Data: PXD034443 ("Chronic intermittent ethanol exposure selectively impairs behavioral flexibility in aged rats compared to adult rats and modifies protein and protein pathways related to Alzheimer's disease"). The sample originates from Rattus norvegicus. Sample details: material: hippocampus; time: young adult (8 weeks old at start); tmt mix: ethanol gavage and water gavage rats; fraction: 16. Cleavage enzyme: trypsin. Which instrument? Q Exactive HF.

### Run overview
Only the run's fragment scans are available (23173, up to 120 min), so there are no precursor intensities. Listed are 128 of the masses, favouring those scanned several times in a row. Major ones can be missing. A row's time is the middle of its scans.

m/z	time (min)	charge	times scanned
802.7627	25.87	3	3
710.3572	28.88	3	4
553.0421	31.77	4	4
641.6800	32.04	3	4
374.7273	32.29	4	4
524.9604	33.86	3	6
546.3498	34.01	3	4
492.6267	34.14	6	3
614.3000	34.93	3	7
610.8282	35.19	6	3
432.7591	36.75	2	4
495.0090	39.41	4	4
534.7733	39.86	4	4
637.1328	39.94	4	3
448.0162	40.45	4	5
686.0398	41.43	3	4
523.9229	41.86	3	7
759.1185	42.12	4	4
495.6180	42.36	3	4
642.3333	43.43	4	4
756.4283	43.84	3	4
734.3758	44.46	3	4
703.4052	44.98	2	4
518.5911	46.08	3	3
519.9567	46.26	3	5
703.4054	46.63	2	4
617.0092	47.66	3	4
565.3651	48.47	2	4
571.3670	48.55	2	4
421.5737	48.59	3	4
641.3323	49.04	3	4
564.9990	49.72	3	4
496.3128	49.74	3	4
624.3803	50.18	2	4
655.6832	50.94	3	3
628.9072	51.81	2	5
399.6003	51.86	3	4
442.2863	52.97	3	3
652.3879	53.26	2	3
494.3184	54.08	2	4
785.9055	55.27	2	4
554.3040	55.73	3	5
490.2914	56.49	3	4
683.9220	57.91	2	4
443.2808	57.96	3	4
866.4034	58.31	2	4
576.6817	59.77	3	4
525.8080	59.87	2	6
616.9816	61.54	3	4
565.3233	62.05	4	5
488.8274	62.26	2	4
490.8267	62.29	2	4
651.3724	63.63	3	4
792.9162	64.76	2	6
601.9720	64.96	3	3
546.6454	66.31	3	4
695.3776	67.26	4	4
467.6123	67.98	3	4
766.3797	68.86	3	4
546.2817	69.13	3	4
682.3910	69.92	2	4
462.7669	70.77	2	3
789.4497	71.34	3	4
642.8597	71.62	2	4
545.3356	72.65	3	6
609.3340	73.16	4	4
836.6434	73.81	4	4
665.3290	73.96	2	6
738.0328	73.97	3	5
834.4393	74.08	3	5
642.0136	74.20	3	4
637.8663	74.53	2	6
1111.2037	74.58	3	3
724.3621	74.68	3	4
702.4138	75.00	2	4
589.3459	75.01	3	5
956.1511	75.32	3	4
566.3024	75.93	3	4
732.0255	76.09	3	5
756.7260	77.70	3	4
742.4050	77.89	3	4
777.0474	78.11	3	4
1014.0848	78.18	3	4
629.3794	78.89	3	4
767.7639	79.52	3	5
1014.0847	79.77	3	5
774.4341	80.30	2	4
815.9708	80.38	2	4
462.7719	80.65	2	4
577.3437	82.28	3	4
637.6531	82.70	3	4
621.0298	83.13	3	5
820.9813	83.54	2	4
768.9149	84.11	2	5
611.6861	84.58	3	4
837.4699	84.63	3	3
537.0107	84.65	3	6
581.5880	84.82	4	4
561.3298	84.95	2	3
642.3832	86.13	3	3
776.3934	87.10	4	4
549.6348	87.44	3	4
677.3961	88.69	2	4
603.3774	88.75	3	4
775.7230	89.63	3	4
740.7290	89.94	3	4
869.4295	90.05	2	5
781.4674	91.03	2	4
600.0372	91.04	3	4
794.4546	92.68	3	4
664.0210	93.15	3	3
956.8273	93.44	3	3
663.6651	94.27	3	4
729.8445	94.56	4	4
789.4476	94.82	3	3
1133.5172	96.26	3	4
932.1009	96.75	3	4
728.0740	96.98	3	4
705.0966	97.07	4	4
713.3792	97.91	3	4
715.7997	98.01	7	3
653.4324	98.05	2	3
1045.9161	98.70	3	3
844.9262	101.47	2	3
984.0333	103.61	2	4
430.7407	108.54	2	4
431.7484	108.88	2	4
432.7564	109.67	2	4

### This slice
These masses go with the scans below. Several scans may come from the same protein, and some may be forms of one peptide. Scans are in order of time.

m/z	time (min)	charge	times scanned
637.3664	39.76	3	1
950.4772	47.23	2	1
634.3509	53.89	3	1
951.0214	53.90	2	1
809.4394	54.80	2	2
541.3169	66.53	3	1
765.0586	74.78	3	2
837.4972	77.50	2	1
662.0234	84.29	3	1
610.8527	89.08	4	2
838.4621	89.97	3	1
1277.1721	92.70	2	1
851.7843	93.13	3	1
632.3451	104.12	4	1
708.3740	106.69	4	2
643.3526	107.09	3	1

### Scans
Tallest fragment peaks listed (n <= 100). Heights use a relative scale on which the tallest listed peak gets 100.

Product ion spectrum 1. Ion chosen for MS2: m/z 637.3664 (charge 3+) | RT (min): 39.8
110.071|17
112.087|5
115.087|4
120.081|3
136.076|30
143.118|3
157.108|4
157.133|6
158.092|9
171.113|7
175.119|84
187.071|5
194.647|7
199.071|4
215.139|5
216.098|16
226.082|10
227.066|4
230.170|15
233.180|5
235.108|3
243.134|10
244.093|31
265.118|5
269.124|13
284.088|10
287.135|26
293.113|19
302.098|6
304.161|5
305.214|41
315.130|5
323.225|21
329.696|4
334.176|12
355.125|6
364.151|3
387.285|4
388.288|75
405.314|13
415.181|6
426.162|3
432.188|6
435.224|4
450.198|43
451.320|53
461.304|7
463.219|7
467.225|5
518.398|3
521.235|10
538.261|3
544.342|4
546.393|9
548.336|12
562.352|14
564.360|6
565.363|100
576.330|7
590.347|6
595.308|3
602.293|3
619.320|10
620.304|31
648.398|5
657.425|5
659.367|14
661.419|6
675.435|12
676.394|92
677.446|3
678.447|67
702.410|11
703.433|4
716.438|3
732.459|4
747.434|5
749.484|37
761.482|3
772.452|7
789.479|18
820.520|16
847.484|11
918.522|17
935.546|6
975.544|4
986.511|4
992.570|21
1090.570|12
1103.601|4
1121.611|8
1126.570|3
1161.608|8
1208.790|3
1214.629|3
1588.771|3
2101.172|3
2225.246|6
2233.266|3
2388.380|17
Assignment: NEK[TMTpro]LEGDAALNK[TMTpro]
Probability correct: 0.99
Peak identities: y2 at 565.36, b3 at 676.39, y3 at 678.45, y1 at 451.32, intact tag at 305.21, y4 at 749.48, b2 at 244.09, y7 at 992.57, b4 at 789.48, b5 at 918.52, a2 at 216.10, y5 at 820.52, b3-NH3 at 659.37, int. EK[TMTpro] at 562.35, int. EK[TMTpro]L at 675.44, b7 at 1090.57, y2-NH3 at 548.34, b2-H2O at 226.08, int. EGD-H2O at 284.09, int. LE at 243.13, int. K[TMTpro]L at 546.39, b8 at 1161.61, y8 at 1121.61, b4-NH3 at 772.45, y6 at 935.55, int. EGD at 302.10, y3-NH3 at 661.42, int. LEGD at 415.18, int. LE-CO at 215.14, int. GDAA at 315.13, int. EK[TMTpro]L-H2O at 657.43, int. EG at 187.07, a3 at 648.40, y4-NH3 at 732.46, b3-H2O^2+ at 329.70, b2-NH3 at 227.07, b6 at 975.54, int. EK[TMTpro]-H2O at 544.34, y8-H2O at 1103.60, b9-H2O at 1214.63, a4 at 761.48, int. K[TMTpro]L-CO at 518.40

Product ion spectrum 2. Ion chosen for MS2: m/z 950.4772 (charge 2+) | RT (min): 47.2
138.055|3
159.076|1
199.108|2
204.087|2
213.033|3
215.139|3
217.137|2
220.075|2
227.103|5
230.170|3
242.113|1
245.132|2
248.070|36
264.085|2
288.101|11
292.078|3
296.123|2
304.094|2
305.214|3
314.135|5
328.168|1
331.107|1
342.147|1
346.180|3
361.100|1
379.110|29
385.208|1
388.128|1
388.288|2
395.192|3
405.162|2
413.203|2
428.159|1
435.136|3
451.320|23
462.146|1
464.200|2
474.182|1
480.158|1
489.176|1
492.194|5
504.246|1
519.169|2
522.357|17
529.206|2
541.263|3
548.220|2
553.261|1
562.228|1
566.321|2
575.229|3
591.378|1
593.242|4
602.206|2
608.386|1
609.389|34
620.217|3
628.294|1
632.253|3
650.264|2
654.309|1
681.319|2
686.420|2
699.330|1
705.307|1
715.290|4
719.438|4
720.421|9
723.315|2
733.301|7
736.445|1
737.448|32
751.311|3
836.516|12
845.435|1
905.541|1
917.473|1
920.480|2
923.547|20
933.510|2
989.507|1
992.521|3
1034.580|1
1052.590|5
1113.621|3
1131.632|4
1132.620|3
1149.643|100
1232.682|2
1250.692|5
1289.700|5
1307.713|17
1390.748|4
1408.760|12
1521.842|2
Assignment: SC[Carbamidomethyl]MLTGTPESVQSAK[TMTpro]
Probability correct: 0.99
Peak identities: y8 at 1149.64, b2 at 248.07, y3 at 609.39, y4 at 737.45, b3 at 379.11, y1 at 451.32, y6 at 923.55, y10 at 1307.71, y2 at 522.36, y5 at 836.52, y11 at 1408.76, y4-NH3 at 720.42, b7-H2O at 733.30, y9 at 1250.69, y7 at 1052.59, y10-H2O at 1289.70, b4 at 492.19, int. PE at 227.10, int. PES at 314.14, y8-H2O at 1131.63, b5 at 593.24, y4-H2O at 719.44, y11-H2O at 1390.75, int. LT at 215.14, int. C[Carbamidomethyl]M at 292.08, b6-H2O at 632.25, int. MLT at 346.18, b7 at 751.31, b5-H2O at 575.23, intact tag at 305.21, int. PESVQ at 541.26, y8-NH3 at 1132.62, int. C[Carbamidomethyl]ML at 405.16, a4 at 464.20, a2 at 220.08, int. PES-H2O at 296.12, int. ML-CO at 217.14, y9-H2O at 1232.68, b6 at 650.26, y8-H2O^2+ at 566.32, y12 at 1521.84, int. C[Carbamidomethyl]M-CO at 264.09, int. ML at 245.13, int. PESV at 413.20, a7 at 723.32, int. TP at 199.11, b3-H2O at 361.10, y7-H2O at 1034.58, int. MLT-H2O at 328.17, y6-H2O at 905.54, y3-H2O at 591.38, int. PESVQS at 628.29, b4-H2O at 474.18, int. TG at 159.08

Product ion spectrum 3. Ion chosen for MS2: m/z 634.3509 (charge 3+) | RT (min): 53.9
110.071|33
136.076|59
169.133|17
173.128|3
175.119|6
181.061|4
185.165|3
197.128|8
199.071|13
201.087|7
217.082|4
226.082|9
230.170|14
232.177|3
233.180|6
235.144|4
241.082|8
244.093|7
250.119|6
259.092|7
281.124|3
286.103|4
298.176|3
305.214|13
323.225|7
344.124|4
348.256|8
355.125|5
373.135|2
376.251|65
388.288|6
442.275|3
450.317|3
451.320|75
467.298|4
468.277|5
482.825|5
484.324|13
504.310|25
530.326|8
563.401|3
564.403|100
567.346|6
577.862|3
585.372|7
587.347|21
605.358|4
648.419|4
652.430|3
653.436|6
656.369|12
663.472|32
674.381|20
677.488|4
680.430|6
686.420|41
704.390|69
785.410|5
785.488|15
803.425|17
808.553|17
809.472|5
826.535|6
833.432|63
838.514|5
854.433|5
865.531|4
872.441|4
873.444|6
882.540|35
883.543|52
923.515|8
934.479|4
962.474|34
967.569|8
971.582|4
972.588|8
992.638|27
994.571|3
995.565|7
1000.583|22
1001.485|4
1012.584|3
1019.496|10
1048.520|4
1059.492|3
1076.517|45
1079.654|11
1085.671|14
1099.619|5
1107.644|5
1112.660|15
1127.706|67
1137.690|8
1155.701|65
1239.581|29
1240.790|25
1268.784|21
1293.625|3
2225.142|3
Assignment: [TMTpro]-APGGSESEPVTTPVLR
Probability correct: 0.99
Peak identities: b1 at 376.25, y6 at 686.42, y8 at 882.54, b4 at 587.35, b5 at 674.38, b6 at 803.43, y7 at 785.49, intact tag at 305.21, y4 at 484.32, b5-H2O at 656.37, b8 at 1019.50, a1 at 348.26, b3 at 530.33, y5 at 585.37, y1 at 175.12, b6-H2O at 785.41, y4-NH3 at 467.30, b7-H2O at 872.44, b8-H2O at 1001.49

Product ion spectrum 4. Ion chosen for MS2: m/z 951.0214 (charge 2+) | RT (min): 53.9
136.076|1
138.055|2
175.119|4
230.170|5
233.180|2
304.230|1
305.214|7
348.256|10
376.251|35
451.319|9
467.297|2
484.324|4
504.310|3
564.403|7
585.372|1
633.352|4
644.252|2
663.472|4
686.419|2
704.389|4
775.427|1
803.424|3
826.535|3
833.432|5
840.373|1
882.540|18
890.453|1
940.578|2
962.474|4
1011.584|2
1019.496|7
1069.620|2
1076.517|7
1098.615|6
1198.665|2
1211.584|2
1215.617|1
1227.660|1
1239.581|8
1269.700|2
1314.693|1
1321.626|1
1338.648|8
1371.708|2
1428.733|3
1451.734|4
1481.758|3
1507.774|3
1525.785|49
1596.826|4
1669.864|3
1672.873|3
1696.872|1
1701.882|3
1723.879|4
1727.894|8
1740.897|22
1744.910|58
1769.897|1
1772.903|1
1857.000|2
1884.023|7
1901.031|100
The same neutral mass as scan 3, in a different charge state and at about the same time. The peaks in common include scan 3's b1, b6, b8, y1, y4, y5, y6 and y8.
Assignment: [TMTpro]-APGGSESEPVTTPVLR
Probability correct: 0.99
Peak identities: precursor at 1901.03, y15 at 1525.79, b1 at 376.25, y8 at 882.54, a1 at 348.26, b8 at 1019.50, intact tag at 305.21, y10 at 1098.62, y1 at 175.12, y4 at 484.32, y15-H2O at 1507.77, y14 at 1428.73, b6 at 803.42, y13 at 1371.71, y4-NH3 at 467.30, y9 at 1011.58, y6 at 686.42, y11 at 1227.66, y5 at 585.37, y12 at 1314.69, b10 at 1215.62, b7 at 890.45, a6 at 775.43

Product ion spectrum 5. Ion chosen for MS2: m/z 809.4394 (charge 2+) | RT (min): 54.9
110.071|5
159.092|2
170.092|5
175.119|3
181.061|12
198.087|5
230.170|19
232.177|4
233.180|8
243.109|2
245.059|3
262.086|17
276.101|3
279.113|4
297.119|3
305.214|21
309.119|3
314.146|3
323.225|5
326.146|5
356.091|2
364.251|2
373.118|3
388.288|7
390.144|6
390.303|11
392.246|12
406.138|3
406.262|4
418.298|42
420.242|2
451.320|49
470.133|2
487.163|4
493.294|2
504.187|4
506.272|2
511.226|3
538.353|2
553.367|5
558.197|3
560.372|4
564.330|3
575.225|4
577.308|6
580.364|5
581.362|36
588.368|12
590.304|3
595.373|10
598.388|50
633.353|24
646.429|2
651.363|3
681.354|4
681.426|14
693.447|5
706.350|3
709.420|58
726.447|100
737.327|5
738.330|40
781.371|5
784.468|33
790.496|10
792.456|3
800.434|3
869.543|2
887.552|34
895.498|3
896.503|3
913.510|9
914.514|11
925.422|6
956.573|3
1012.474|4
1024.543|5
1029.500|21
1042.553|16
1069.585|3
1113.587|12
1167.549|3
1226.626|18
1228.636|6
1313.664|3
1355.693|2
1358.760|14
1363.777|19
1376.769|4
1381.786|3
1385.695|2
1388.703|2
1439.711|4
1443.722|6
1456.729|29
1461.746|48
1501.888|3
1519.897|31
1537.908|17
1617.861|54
Assignment: [TMTpro]-TSAS[Phospho]PPLEK[TMTpro]
Probability correct: 0.90
Peak identities: y1 at 451.32, y5 at 887.55, b4-H3PO4 at 633.35, intact tag at 305.21, y4 at 790.50, y2 at 580.36, y3 at 693.45, b1 at 406.26, y6-H3PO4 at 956.57, precursor-H2O^2+ at 800.43, b8-H3PO4 at 1069.59, b3 at 564.33, b2 at 493.29, y5-H2O at 869.54

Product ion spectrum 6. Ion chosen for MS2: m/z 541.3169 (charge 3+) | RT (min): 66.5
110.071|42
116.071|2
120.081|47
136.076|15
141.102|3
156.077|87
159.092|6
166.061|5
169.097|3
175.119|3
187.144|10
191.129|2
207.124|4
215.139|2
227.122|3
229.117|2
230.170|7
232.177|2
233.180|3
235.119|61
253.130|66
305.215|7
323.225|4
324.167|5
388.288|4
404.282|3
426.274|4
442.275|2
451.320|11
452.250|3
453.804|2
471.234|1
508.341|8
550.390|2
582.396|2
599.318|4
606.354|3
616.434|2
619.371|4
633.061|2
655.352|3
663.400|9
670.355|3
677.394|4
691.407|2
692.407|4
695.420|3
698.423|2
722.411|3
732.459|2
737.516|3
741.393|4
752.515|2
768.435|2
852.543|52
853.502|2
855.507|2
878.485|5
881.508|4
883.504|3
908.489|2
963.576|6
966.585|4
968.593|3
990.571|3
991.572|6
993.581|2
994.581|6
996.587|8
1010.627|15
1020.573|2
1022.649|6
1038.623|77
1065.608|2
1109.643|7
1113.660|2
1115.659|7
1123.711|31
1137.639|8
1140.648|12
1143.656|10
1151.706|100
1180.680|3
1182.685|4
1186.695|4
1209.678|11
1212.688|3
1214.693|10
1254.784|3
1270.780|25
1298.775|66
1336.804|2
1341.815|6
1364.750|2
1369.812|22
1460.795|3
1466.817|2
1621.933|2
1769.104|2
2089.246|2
Assignment: [TMTpro]-K[TMTpro]DWLFAPH
Probability correct: 0.99
Peak identities: b4 at 1151.71, y1 at 156.08, b3 at 1038.62, b5 at 1298.78, y2 at 253.13, y2-H2O at 235.12, b2 at 852.54, imm(F) at 120.08, imm(H) at 110.07, a4 at 1123.71, a5 at 1270.78, b6 at 1369.81, a3 at 1010.63, intact tag at 305.22, imm(W) at 159.09, a6 at 1341.82, y3 at 324.17, b1 at 737.52, int. AP-CO at 141.10, int. AP at 169.10, precursor at 1621.93, y4 at 471.23

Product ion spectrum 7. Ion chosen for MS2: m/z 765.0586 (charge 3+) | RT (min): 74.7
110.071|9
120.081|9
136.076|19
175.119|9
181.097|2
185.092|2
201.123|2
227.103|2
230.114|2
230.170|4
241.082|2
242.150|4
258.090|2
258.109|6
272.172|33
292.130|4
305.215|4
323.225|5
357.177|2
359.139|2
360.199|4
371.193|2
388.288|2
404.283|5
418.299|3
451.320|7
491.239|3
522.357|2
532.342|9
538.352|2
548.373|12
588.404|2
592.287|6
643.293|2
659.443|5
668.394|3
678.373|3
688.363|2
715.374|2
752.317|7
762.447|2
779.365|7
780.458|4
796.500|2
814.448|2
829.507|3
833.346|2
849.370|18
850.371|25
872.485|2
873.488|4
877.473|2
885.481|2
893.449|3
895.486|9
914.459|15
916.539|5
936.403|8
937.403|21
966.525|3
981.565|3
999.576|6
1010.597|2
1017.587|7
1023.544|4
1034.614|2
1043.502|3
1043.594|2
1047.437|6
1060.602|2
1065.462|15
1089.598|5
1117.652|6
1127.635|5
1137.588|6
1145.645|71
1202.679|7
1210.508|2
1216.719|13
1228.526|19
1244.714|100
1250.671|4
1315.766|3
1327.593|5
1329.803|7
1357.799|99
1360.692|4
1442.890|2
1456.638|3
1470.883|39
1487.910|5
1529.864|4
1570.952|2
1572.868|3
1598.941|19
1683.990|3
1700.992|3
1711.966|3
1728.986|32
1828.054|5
Assignment: [TMTpro]-VQFTDAGNLEPETSLDPR
Probability correct: 0.90
Peak identities: y2 at 272.17, y8 at 914.46, y1 at 175.12, imm(F) at 120.08, b2 at 532.34, b5 at 895.49, b8 at 1137.59, b1 at 404.28, b4 at 780.46, b7 at 1023.54, b9 at 1250.67, intact tag at 305.22, b6 at 966.53, y9 at 1043.50, y6 at 688.36, b5-H2O at 877.47, b4-H2O at 762.45

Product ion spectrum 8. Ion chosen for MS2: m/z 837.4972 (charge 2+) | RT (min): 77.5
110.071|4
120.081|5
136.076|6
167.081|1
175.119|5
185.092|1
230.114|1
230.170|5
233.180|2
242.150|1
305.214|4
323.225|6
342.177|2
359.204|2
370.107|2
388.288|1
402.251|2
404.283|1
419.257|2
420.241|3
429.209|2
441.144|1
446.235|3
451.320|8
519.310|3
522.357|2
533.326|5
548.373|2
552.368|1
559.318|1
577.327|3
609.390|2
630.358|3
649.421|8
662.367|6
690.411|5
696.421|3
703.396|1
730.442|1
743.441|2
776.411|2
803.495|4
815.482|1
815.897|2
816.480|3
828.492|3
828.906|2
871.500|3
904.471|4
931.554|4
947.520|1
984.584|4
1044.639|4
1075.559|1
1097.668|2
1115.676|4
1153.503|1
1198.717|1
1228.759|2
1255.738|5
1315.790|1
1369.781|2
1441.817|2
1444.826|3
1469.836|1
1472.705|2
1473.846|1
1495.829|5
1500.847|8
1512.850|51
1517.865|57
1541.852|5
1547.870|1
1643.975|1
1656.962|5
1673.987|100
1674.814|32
Assignment: [TMTpro]-NGTILQLAISPSR
Probability correct: 0.99
Peak identities: precursor at 1673.99, y1 at 175.12, y12 at 1255.74, b4 at 690.41, b6 at 931.55, y9 at 984.58, b8 at 1115.68, b7 at 1044.64, b5 at 803.50, intact tag at 305.21, precursor-H2O^2+ at 828.49, y8 at 871.50, y4 at 446.24, b3 at 577.33, y6 at 630.36, b1 at 419.26, y3-NH3 at 342.18, y10 at 1097.67, y7 at 743.44, b9 at 1228.76, y3 at 359.20, y4-NH3 at 429.21, y5 at 559.32, y11 at 1198.72, b10 at 1315.79

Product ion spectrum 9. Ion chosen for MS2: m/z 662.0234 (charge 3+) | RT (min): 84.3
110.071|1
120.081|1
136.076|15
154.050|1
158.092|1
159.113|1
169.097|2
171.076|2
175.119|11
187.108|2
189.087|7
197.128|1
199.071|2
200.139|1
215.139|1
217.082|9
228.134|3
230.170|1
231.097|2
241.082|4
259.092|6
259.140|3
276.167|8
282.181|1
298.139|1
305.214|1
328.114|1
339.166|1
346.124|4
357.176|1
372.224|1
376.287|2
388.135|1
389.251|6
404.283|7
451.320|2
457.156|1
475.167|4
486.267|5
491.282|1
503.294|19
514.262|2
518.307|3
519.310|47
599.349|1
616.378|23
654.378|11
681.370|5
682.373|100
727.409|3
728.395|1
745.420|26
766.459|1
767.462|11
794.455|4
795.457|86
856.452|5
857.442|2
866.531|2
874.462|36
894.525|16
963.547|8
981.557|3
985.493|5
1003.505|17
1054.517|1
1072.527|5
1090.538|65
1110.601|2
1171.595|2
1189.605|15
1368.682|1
Assignment: [TMTpro]-VDYLVSEEEINLTR
Probability correct: 0.99
Peak identities: b3 at 682.37, b4 at 795.46, y9 at 1090.54, b2 at 519.31, y7 at 874.46, y6 at 745.42, y5 at 616.38, y4 at 503.29, y8 at 1003.51, b5 at 894.53, imm(Y) at 136.08, y10 at 1189.61, y1 at 175.12, a4 at 767.46, a3 at 654.38, int. SE at 217.08, y2 at 276.17, b6-H2O at 963.55, b1 at 404.28, int. SE-CO at 189.09, y3 at 389.25, int. EE at 259.09, y8-H2O at 985.49, y7-H2O at 856.45, y9-H2O at 1072.53, y4-NH3 at 486.27, int. SEE at 346.12, int. SEEE at 475.17, int. EE-H2O at 241.08, int. IN at 228.13, b6 at 981.56, y2-NH3 at 259.14, y6-H2O at 727.41, int. VS-H2O at 169.10, int. SE-H2O at 199.07, int. VS at 187.11, a1 at 376.29, a5 at 866.53, y7-NH3 at 857.44, y10-H2O at 1171.60, int. EE-CO at 231.10, b7 at 1110.60, y1-NH3 at 158.09, int. LT at 215.14, intact tag at 305.21, int. IN-CO at 200.14, int. SEE-H2O at 328.11, y3-NH3 at 372.22, int. EIN at 357.18, int. LT-H2O at 197.13, y5-NH3 at 599.35, int. VS-CO at 159.11, b9 at 1368.68, int. EIN-H2O at 339.17, y6-NH3 at 728.40, int. EEE at 388.14

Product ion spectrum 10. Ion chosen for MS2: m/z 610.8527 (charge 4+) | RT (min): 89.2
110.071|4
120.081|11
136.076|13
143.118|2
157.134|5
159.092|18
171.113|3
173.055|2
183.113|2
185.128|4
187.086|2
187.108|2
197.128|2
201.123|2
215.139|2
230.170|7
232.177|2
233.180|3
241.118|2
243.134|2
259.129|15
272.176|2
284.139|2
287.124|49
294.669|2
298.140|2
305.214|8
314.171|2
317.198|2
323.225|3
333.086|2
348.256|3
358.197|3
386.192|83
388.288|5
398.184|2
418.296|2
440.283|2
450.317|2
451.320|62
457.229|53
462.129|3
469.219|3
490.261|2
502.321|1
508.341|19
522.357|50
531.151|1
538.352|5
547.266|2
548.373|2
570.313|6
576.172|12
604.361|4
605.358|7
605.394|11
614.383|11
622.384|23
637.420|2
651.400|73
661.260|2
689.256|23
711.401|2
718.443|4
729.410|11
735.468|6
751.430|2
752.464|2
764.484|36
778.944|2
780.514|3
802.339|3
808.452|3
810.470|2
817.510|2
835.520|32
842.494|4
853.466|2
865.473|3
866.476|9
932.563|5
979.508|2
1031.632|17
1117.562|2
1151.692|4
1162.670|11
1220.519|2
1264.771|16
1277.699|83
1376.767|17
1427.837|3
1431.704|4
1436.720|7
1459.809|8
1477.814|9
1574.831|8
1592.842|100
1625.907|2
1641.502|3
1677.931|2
Assignment: [TMTpro]-RPFGVAVMDVTDIINGK[TMTpro]
Probability correct: 0.99
Peak identities: b12 at 1592.84, b9 at 1277.70, y1 at 451.32, y3 at 622.38, y2 at 508.34, b10 at 1376.77, b7 at 1031.63, b8 at 1162.67, imm(F) at 120.08, b11 at 1477.81, b11-H2O at 1459.81, intact tag at 305.21, b12-H2O at 1574.83, y3-NH3 at 605.36, y4 at 735.47, b6 at 932.56, y4-NH3 at 718.44, b13^2+ at 853.47

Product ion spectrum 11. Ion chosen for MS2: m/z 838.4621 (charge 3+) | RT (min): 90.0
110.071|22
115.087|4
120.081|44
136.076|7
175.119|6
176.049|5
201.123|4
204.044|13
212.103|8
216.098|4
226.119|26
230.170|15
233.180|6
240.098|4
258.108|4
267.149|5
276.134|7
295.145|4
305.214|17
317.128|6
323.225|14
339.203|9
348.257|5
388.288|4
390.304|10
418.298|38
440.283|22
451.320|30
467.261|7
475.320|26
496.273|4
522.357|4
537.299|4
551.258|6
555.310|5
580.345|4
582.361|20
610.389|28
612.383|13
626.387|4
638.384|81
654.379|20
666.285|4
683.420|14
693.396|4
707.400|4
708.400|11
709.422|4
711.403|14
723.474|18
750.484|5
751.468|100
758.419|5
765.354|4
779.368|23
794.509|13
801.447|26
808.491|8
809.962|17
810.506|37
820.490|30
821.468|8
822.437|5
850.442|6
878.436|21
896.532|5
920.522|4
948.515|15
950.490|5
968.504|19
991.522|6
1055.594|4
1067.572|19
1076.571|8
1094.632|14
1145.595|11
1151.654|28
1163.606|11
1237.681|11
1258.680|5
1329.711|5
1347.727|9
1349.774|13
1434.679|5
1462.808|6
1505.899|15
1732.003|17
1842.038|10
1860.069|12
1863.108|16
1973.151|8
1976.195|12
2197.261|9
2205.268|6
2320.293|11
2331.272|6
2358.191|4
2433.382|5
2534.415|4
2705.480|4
Assignment: [TMTpro]-YSVFFQSLAVVEQEMK[TMTpro]
Probability correct: 0.99
Peak identities: imm(F) at 120.08, y1 at 451.32, b4 at 801.45, a1 at 440.28, b3 at 654.38, y2 at 582.36, y5 at 968.50, y6 at 1067.57, intact tag at 305.21, b5 at 948.52, y3 at 711.40, b7-H2O at 1145.60, b7 at 1163.61, y8 at 1237.68, b9 at 1347.73, b6 at 1076.57, imm(Y) at 136.08, b9-H2O at 1329.71, b2 at 555.31, y4-NH3 at 822.44, y5-H2O at 950.49, b8-H2O at 1258.68, a3 at 626.39, a5 at 920.52, b2-H2O at 537.30, y3-H2O at 693.40

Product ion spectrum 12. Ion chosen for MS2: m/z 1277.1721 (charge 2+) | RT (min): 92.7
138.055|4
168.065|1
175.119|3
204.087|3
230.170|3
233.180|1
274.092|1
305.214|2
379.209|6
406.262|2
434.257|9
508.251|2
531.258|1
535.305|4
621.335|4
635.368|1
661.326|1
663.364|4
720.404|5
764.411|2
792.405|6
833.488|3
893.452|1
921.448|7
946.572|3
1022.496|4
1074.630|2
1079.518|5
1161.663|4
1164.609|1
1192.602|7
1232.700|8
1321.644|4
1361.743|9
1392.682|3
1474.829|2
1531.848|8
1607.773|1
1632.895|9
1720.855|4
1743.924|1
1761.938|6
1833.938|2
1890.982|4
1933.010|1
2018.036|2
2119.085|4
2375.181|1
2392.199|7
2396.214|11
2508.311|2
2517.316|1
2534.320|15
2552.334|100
Assignment: [TMTpro]-ETQEETGIEASQLIVLEGFR
Probability correct: 0.99
Peak identities: y12 at 1361.74, y15 at 1632.90, b1 at 434.26, y11 at 1232.70, y14 at 1531.85, b5 at 921.45, b8 at 1192.60, y3 at 379.21, b4 at 792.41, y16 at 1761.94, y6 at 720.40, b7 at 1079.52, y5 at 621.34, b9 at 1321.64, b6 at 1022.50, b2 at 535.31, b3 at 663.36, y10 at 1161.66, b13 at 1720.86, y17 at 1890.98, y7 at 833.49, y1 at 175.12, y8 at 946.57, b10 at 1392.68, y13 at 1474.83, y4 at 508.25, b14 at 1833.94, a1 at 406.26, y9 at 1074.63, intact tag at 305.21, a4 at 764.41, b12 at 1607.77, a5 at 893.45, a3 at 635.37, b15 at 1933.01, a8 at 1164.61, y16-H2O at 1743.92

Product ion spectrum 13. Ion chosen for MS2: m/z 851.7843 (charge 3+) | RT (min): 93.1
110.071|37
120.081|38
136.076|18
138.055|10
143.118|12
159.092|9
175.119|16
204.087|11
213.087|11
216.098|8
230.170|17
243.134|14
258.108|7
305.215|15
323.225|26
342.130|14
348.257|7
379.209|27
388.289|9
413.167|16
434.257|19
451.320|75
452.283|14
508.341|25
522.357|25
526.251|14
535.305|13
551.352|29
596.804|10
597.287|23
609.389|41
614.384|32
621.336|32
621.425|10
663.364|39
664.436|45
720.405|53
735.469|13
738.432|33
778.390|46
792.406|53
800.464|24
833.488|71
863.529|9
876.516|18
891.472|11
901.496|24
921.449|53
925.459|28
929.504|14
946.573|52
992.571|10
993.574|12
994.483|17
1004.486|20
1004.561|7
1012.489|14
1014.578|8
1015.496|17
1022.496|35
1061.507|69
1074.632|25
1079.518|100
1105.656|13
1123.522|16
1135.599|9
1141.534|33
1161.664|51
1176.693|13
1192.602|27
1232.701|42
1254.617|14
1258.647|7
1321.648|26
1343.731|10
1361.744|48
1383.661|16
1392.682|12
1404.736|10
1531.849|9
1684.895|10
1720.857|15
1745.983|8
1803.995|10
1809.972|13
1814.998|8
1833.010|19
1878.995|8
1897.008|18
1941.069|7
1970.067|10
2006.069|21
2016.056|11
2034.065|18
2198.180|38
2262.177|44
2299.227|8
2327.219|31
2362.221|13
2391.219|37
The same neutral mass as scan 12, in a different charge state and at about the same time. The peaks in common include that scan's y6, y7, y8, y9, y10, y11, y12 and y14.
Assignment: [TMTpro]-ETQEETGIEASQLIVLEGFR
Probability correct: 0.99
Peak identities: b7 at 1079.52, y7 at 833.49, b7-H2O at 1061.51, b4 at 792.41, y6 at 720.41, b5 at 921.45, y8 at 946.57, y10 at 1161.66, y12 at 1361.74, y11 at 1232.70, b3 at 663.36, imm(F) at 120.08, b6 at 1022.50, y5 at 621.34, b8 at 1192.60, y3 at 379.21, b9 at 1321.65, y9 at 1074.63, b6-H2O at 1004.49, b1 at 434.26, y1 at 175.12, b13 at 1720.86, intact tag at 305.22, int. IE at 243.13, b2 at 535.31, b10 at 1392.68, y12-H2O at 1343.73, y14 at 1531.85, int. SQ at 216.10, int. QE at 258.11

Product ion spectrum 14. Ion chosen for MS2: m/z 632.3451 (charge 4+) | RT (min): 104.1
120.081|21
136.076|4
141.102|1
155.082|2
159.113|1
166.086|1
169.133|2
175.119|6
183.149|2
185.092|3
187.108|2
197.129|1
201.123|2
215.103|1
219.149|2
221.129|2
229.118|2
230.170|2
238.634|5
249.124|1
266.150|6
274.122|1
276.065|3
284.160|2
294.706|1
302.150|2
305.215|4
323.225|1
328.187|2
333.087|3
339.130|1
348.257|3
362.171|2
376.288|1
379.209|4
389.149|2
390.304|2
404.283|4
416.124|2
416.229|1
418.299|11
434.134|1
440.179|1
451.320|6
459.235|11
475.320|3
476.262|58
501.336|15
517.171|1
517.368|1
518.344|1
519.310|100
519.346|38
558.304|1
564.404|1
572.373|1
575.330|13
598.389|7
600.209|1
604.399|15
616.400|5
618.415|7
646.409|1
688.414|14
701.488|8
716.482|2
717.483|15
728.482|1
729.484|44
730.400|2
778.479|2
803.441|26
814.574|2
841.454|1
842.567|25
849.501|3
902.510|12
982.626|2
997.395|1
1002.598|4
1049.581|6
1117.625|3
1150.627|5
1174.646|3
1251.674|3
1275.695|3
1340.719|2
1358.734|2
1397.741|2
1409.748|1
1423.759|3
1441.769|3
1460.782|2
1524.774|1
Assignment: [TMTpro]-LTPILC[Carbamidomethyl]DGTTTFVDLVPGFR
Probability correct: 0.99
Peak identities: y4 at 476.26, b4 at 729.48, b2 at 519.35, y7 at 803.44, b5 at 842.57, imm(F) at 120.08, b2-H2O at 501.34, y6 at 688.41, y5 at 575.33, y8 at 902.51, b1 at 418.30, y4-NH3 at 459.24, a4 at 701.49, b3-H2O at 598.39, y9 at 1049.58, y1 at 175.12, b3 at 616.40, y4^2+ at 238.63, y10 at 1150.63, y3 at 379.21, intact tag at 305.22, b6 at 1002.60, b7 at 1117.63, int. C[Carbamidomethyl]D at 276.07, int. C[Carbamidomethyl]DG at 333.09, b9 at 1275.70, b8 at 1174.65, y11 at 1251.67, int. DL-CO at 201.12, b10-H2O at 1358.73, int. LC[Carbamidomethyl]D at 389.15, int. PG at 155.08, a5 at 814.57, int. TF-CO at 221.13, a1 at 390.30, int. PGF at 302.15, int. DL at 229.12, int. FVD at 362.17, int. VD-CO at 187.11, int. VDL at 328.19, int. VP-CO at 169.13, int. TF at 249.12, y13 at 1409.75, int. LC[Carbamidomethyl] at 274.12, int. VP at 197.13, int. C[Carbamidomethyl]DGT at 434.13, int. VD at 215.10, y5-NH3 at 558.30, y14 at 1524.77

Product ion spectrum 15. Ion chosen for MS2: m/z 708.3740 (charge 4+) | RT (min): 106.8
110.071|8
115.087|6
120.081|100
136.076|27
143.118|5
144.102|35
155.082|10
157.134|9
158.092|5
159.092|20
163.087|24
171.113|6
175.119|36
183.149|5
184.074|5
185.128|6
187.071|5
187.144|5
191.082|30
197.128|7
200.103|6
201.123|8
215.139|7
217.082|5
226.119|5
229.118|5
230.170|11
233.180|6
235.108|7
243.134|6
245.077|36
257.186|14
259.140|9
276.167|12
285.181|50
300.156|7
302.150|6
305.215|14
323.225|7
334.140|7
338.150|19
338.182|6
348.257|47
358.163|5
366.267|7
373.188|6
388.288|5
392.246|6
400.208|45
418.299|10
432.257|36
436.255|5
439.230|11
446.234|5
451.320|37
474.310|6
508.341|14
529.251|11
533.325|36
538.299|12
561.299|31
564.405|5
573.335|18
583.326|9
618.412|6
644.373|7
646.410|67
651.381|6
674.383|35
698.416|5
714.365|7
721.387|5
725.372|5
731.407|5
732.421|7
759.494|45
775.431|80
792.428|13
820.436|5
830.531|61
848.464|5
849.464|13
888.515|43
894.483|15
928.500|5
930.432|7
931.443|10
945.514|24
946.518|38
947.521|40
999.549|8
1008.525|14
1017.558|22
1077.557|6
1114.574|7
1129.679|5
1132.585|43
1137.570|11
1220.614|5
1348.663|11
Assignment: [TMTpro]-IDLIAIADFAAGAM[Oxidation]ENWGLVTYR
Probability correct: 0.99
Peak identities: imm(F) at 120.08, b3 at 646.41, b5 at 830.53, b4 at 759.49, y1 at 175.12, b2 at 533.33, imm(Y) at 136.08, imm(W) at 159.09, y7 at 894.48, intact tag at 305.22, y8 at 1008.53, y4 at 538.30, y3 at 439.23, y9 at 1137.57, y12-CH4SO at 1348.66, b1 at 418.30, int. ADF at 334.14, int. IAD at 300.16, a3 at 618.41, y5 at 651.38, int. AAG at 200.10, y2 at 338.18, y1-NH3 at 158.09, y10-CH4SO at 1220.61, b8 at 1129.68

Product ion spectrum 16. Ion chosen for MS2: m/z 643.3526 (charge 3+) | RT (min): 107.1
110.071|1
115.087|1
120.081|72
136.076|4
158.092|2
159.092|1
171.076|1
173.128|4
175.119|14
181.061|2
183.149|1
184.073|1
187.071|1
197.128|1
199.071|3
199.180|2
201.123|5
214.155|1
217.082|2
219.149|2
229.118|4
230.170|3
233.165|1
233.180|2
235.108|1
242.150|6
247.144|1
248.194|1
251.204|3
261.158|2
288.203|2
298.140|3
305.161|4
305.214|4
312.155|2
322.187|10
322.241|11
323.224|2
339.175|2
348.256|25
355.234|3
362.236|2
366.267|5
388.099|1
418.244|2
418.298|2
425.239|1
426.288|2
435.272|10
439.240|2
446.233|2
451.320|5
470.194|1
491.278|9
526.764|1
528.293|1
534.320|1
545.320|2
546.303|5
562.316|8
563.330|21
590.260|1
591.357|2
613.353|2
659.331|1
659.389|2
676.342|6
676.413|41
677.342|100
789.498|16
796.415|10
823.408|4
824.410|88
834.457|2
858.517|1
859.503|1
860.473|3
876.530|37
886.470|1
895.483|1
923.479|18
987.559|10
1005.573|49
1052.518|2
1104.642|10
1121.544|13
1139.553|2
Assignment: [TMTpro]-GEADFVESLLQLFR
Probability correct: 0.99
Peak identities: b4 at 677.34, b5 at 824.41, imm(F) at 120.08, y8 at 1005.57, y5 at 676.41, y7 at 876.53, y4 at 563.33, b6 at 923.48, y6 at 789.50, y1 at 175.12, b8-H2O at 1121.54, y9 at 1104.64, a5 at 796.42, y3 at 435.27, y2 at 322.19, y8-H2O at 987.56, b2 at 491.28, b3 at 562.32, int. LQ at 242.15, int. SL at 201.12, y4-NH3 at 546.30, intact tag at 305.21, y2-NH3 at 305.16, int. VE at 229.12, int. SL-CO at 173.13, int. ES-H2O at 199.07, int. LLQ at 355.23, int. FV-CO at 219.15, y1-NH3 at 158.09, y3-NH3 at 418.24, b8 at 1139.55, b7 at 1052.52, int. LF at 261.16, b1 at 362.24, y4-H2O at 545.32, y5-NH3 at 659.39, int. ES at 217.08, int. LQ-CO at 214.16, y7-NH3 at 859.50, a6 at 895.48, int. AD at 187.07, b4-H2O at 659.33, int. LF-CO at 233.17, y7-H2O at 858.52, a3 at 534.32, int. FV at 247.14

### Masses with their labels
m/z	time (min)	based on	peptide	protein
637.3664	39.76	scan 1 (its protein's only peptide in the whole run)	NEK[TMTpro]LEGDAALNK[TMTpro]	Sugt1 (rests on one peptide)
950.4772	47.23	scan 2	SC[Carbamidomethyl]MLTGTPESVQSAK[TMTpro]	Fubp1
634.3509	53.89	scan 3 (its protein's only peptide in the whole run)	[TMTpro]-APGGSESEPVTTPVLR	Jph4 (rests on one peptide)
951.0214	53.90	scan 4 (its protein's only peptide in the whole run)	[TMTpro]-APGGSESEPVTTPVLR	Jph4 (rests on one peptide)
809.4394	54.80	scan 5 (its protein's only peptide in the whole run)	[TMTpro]-TSAS[Phospho]PPLEK[TMTpro]	Nucks1 (rests on one peptide)
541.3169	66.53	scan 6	[TMTpro]-K[TMTpro]DWLFAPH	Psmd6
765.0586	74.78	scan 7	[TMTpro]-VQFTDAGNLEPETSLDPR	Zw10
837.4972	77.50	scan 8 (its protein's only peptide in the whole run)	[TMTpro]-NGTILQLAISPSR	Elmo2 (rests on one peptide)
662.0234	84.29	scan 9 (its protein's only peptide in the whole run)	[TMTpro]-VDYLVSEEEINLTR	Synj2bp (rests on one peptide)
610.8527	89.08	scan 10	[TMTpro]-RPFGVAVMDVTDIINGK[TMTpro]	Dock1
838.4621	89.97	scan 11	[TMTpro]-YSVFFQSLAVVEQEMK[TMTpro]	Psmd6
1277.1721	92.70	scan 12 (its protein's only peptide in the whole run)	[TMTpro]-ETQEETGIEASQLIVLEGFR	Nudt2 (rests on one peptide)
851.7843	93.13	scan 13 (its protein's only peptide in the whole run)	[TMTpro]-ETQEETGIEASQLIVLEGFR	Nudt2 (rests on one peptide)
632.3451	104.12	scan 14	[TMTpro]-LTPILC[Carbamidomethyl]DGTTTFVDLVPGFR	Zw10
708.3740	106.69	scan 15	[TMTpro]-IDLIAIADFAAGAM[Oxidation]ENWGLVTYR	Npepps
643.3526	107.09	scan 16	[TMTpro]-GEADFVESLLQLFR	Dock1

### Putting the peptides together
- Scans 6 and 11: 2 peptides of 26S proteasome non-ATPase regulatory subunit 6 (Psmd6, Q6PCT9). These scans cover residues 268-291 of its 389 residues.
- Scans 7 and 14: 2 peptides of Centromere/kinetochore protein zw10 homolog (Zw10, Q4V8C2). These scans cover residues 451-468 and 561-580 of its 777 residues.
- Scans 10 and 16: 2 peptides of Dedicator of cyto-kinesis 1 (Dock1, A0ABK0LYE1). These scans cover residues 323-339 and 785-798 of its 1885 residues.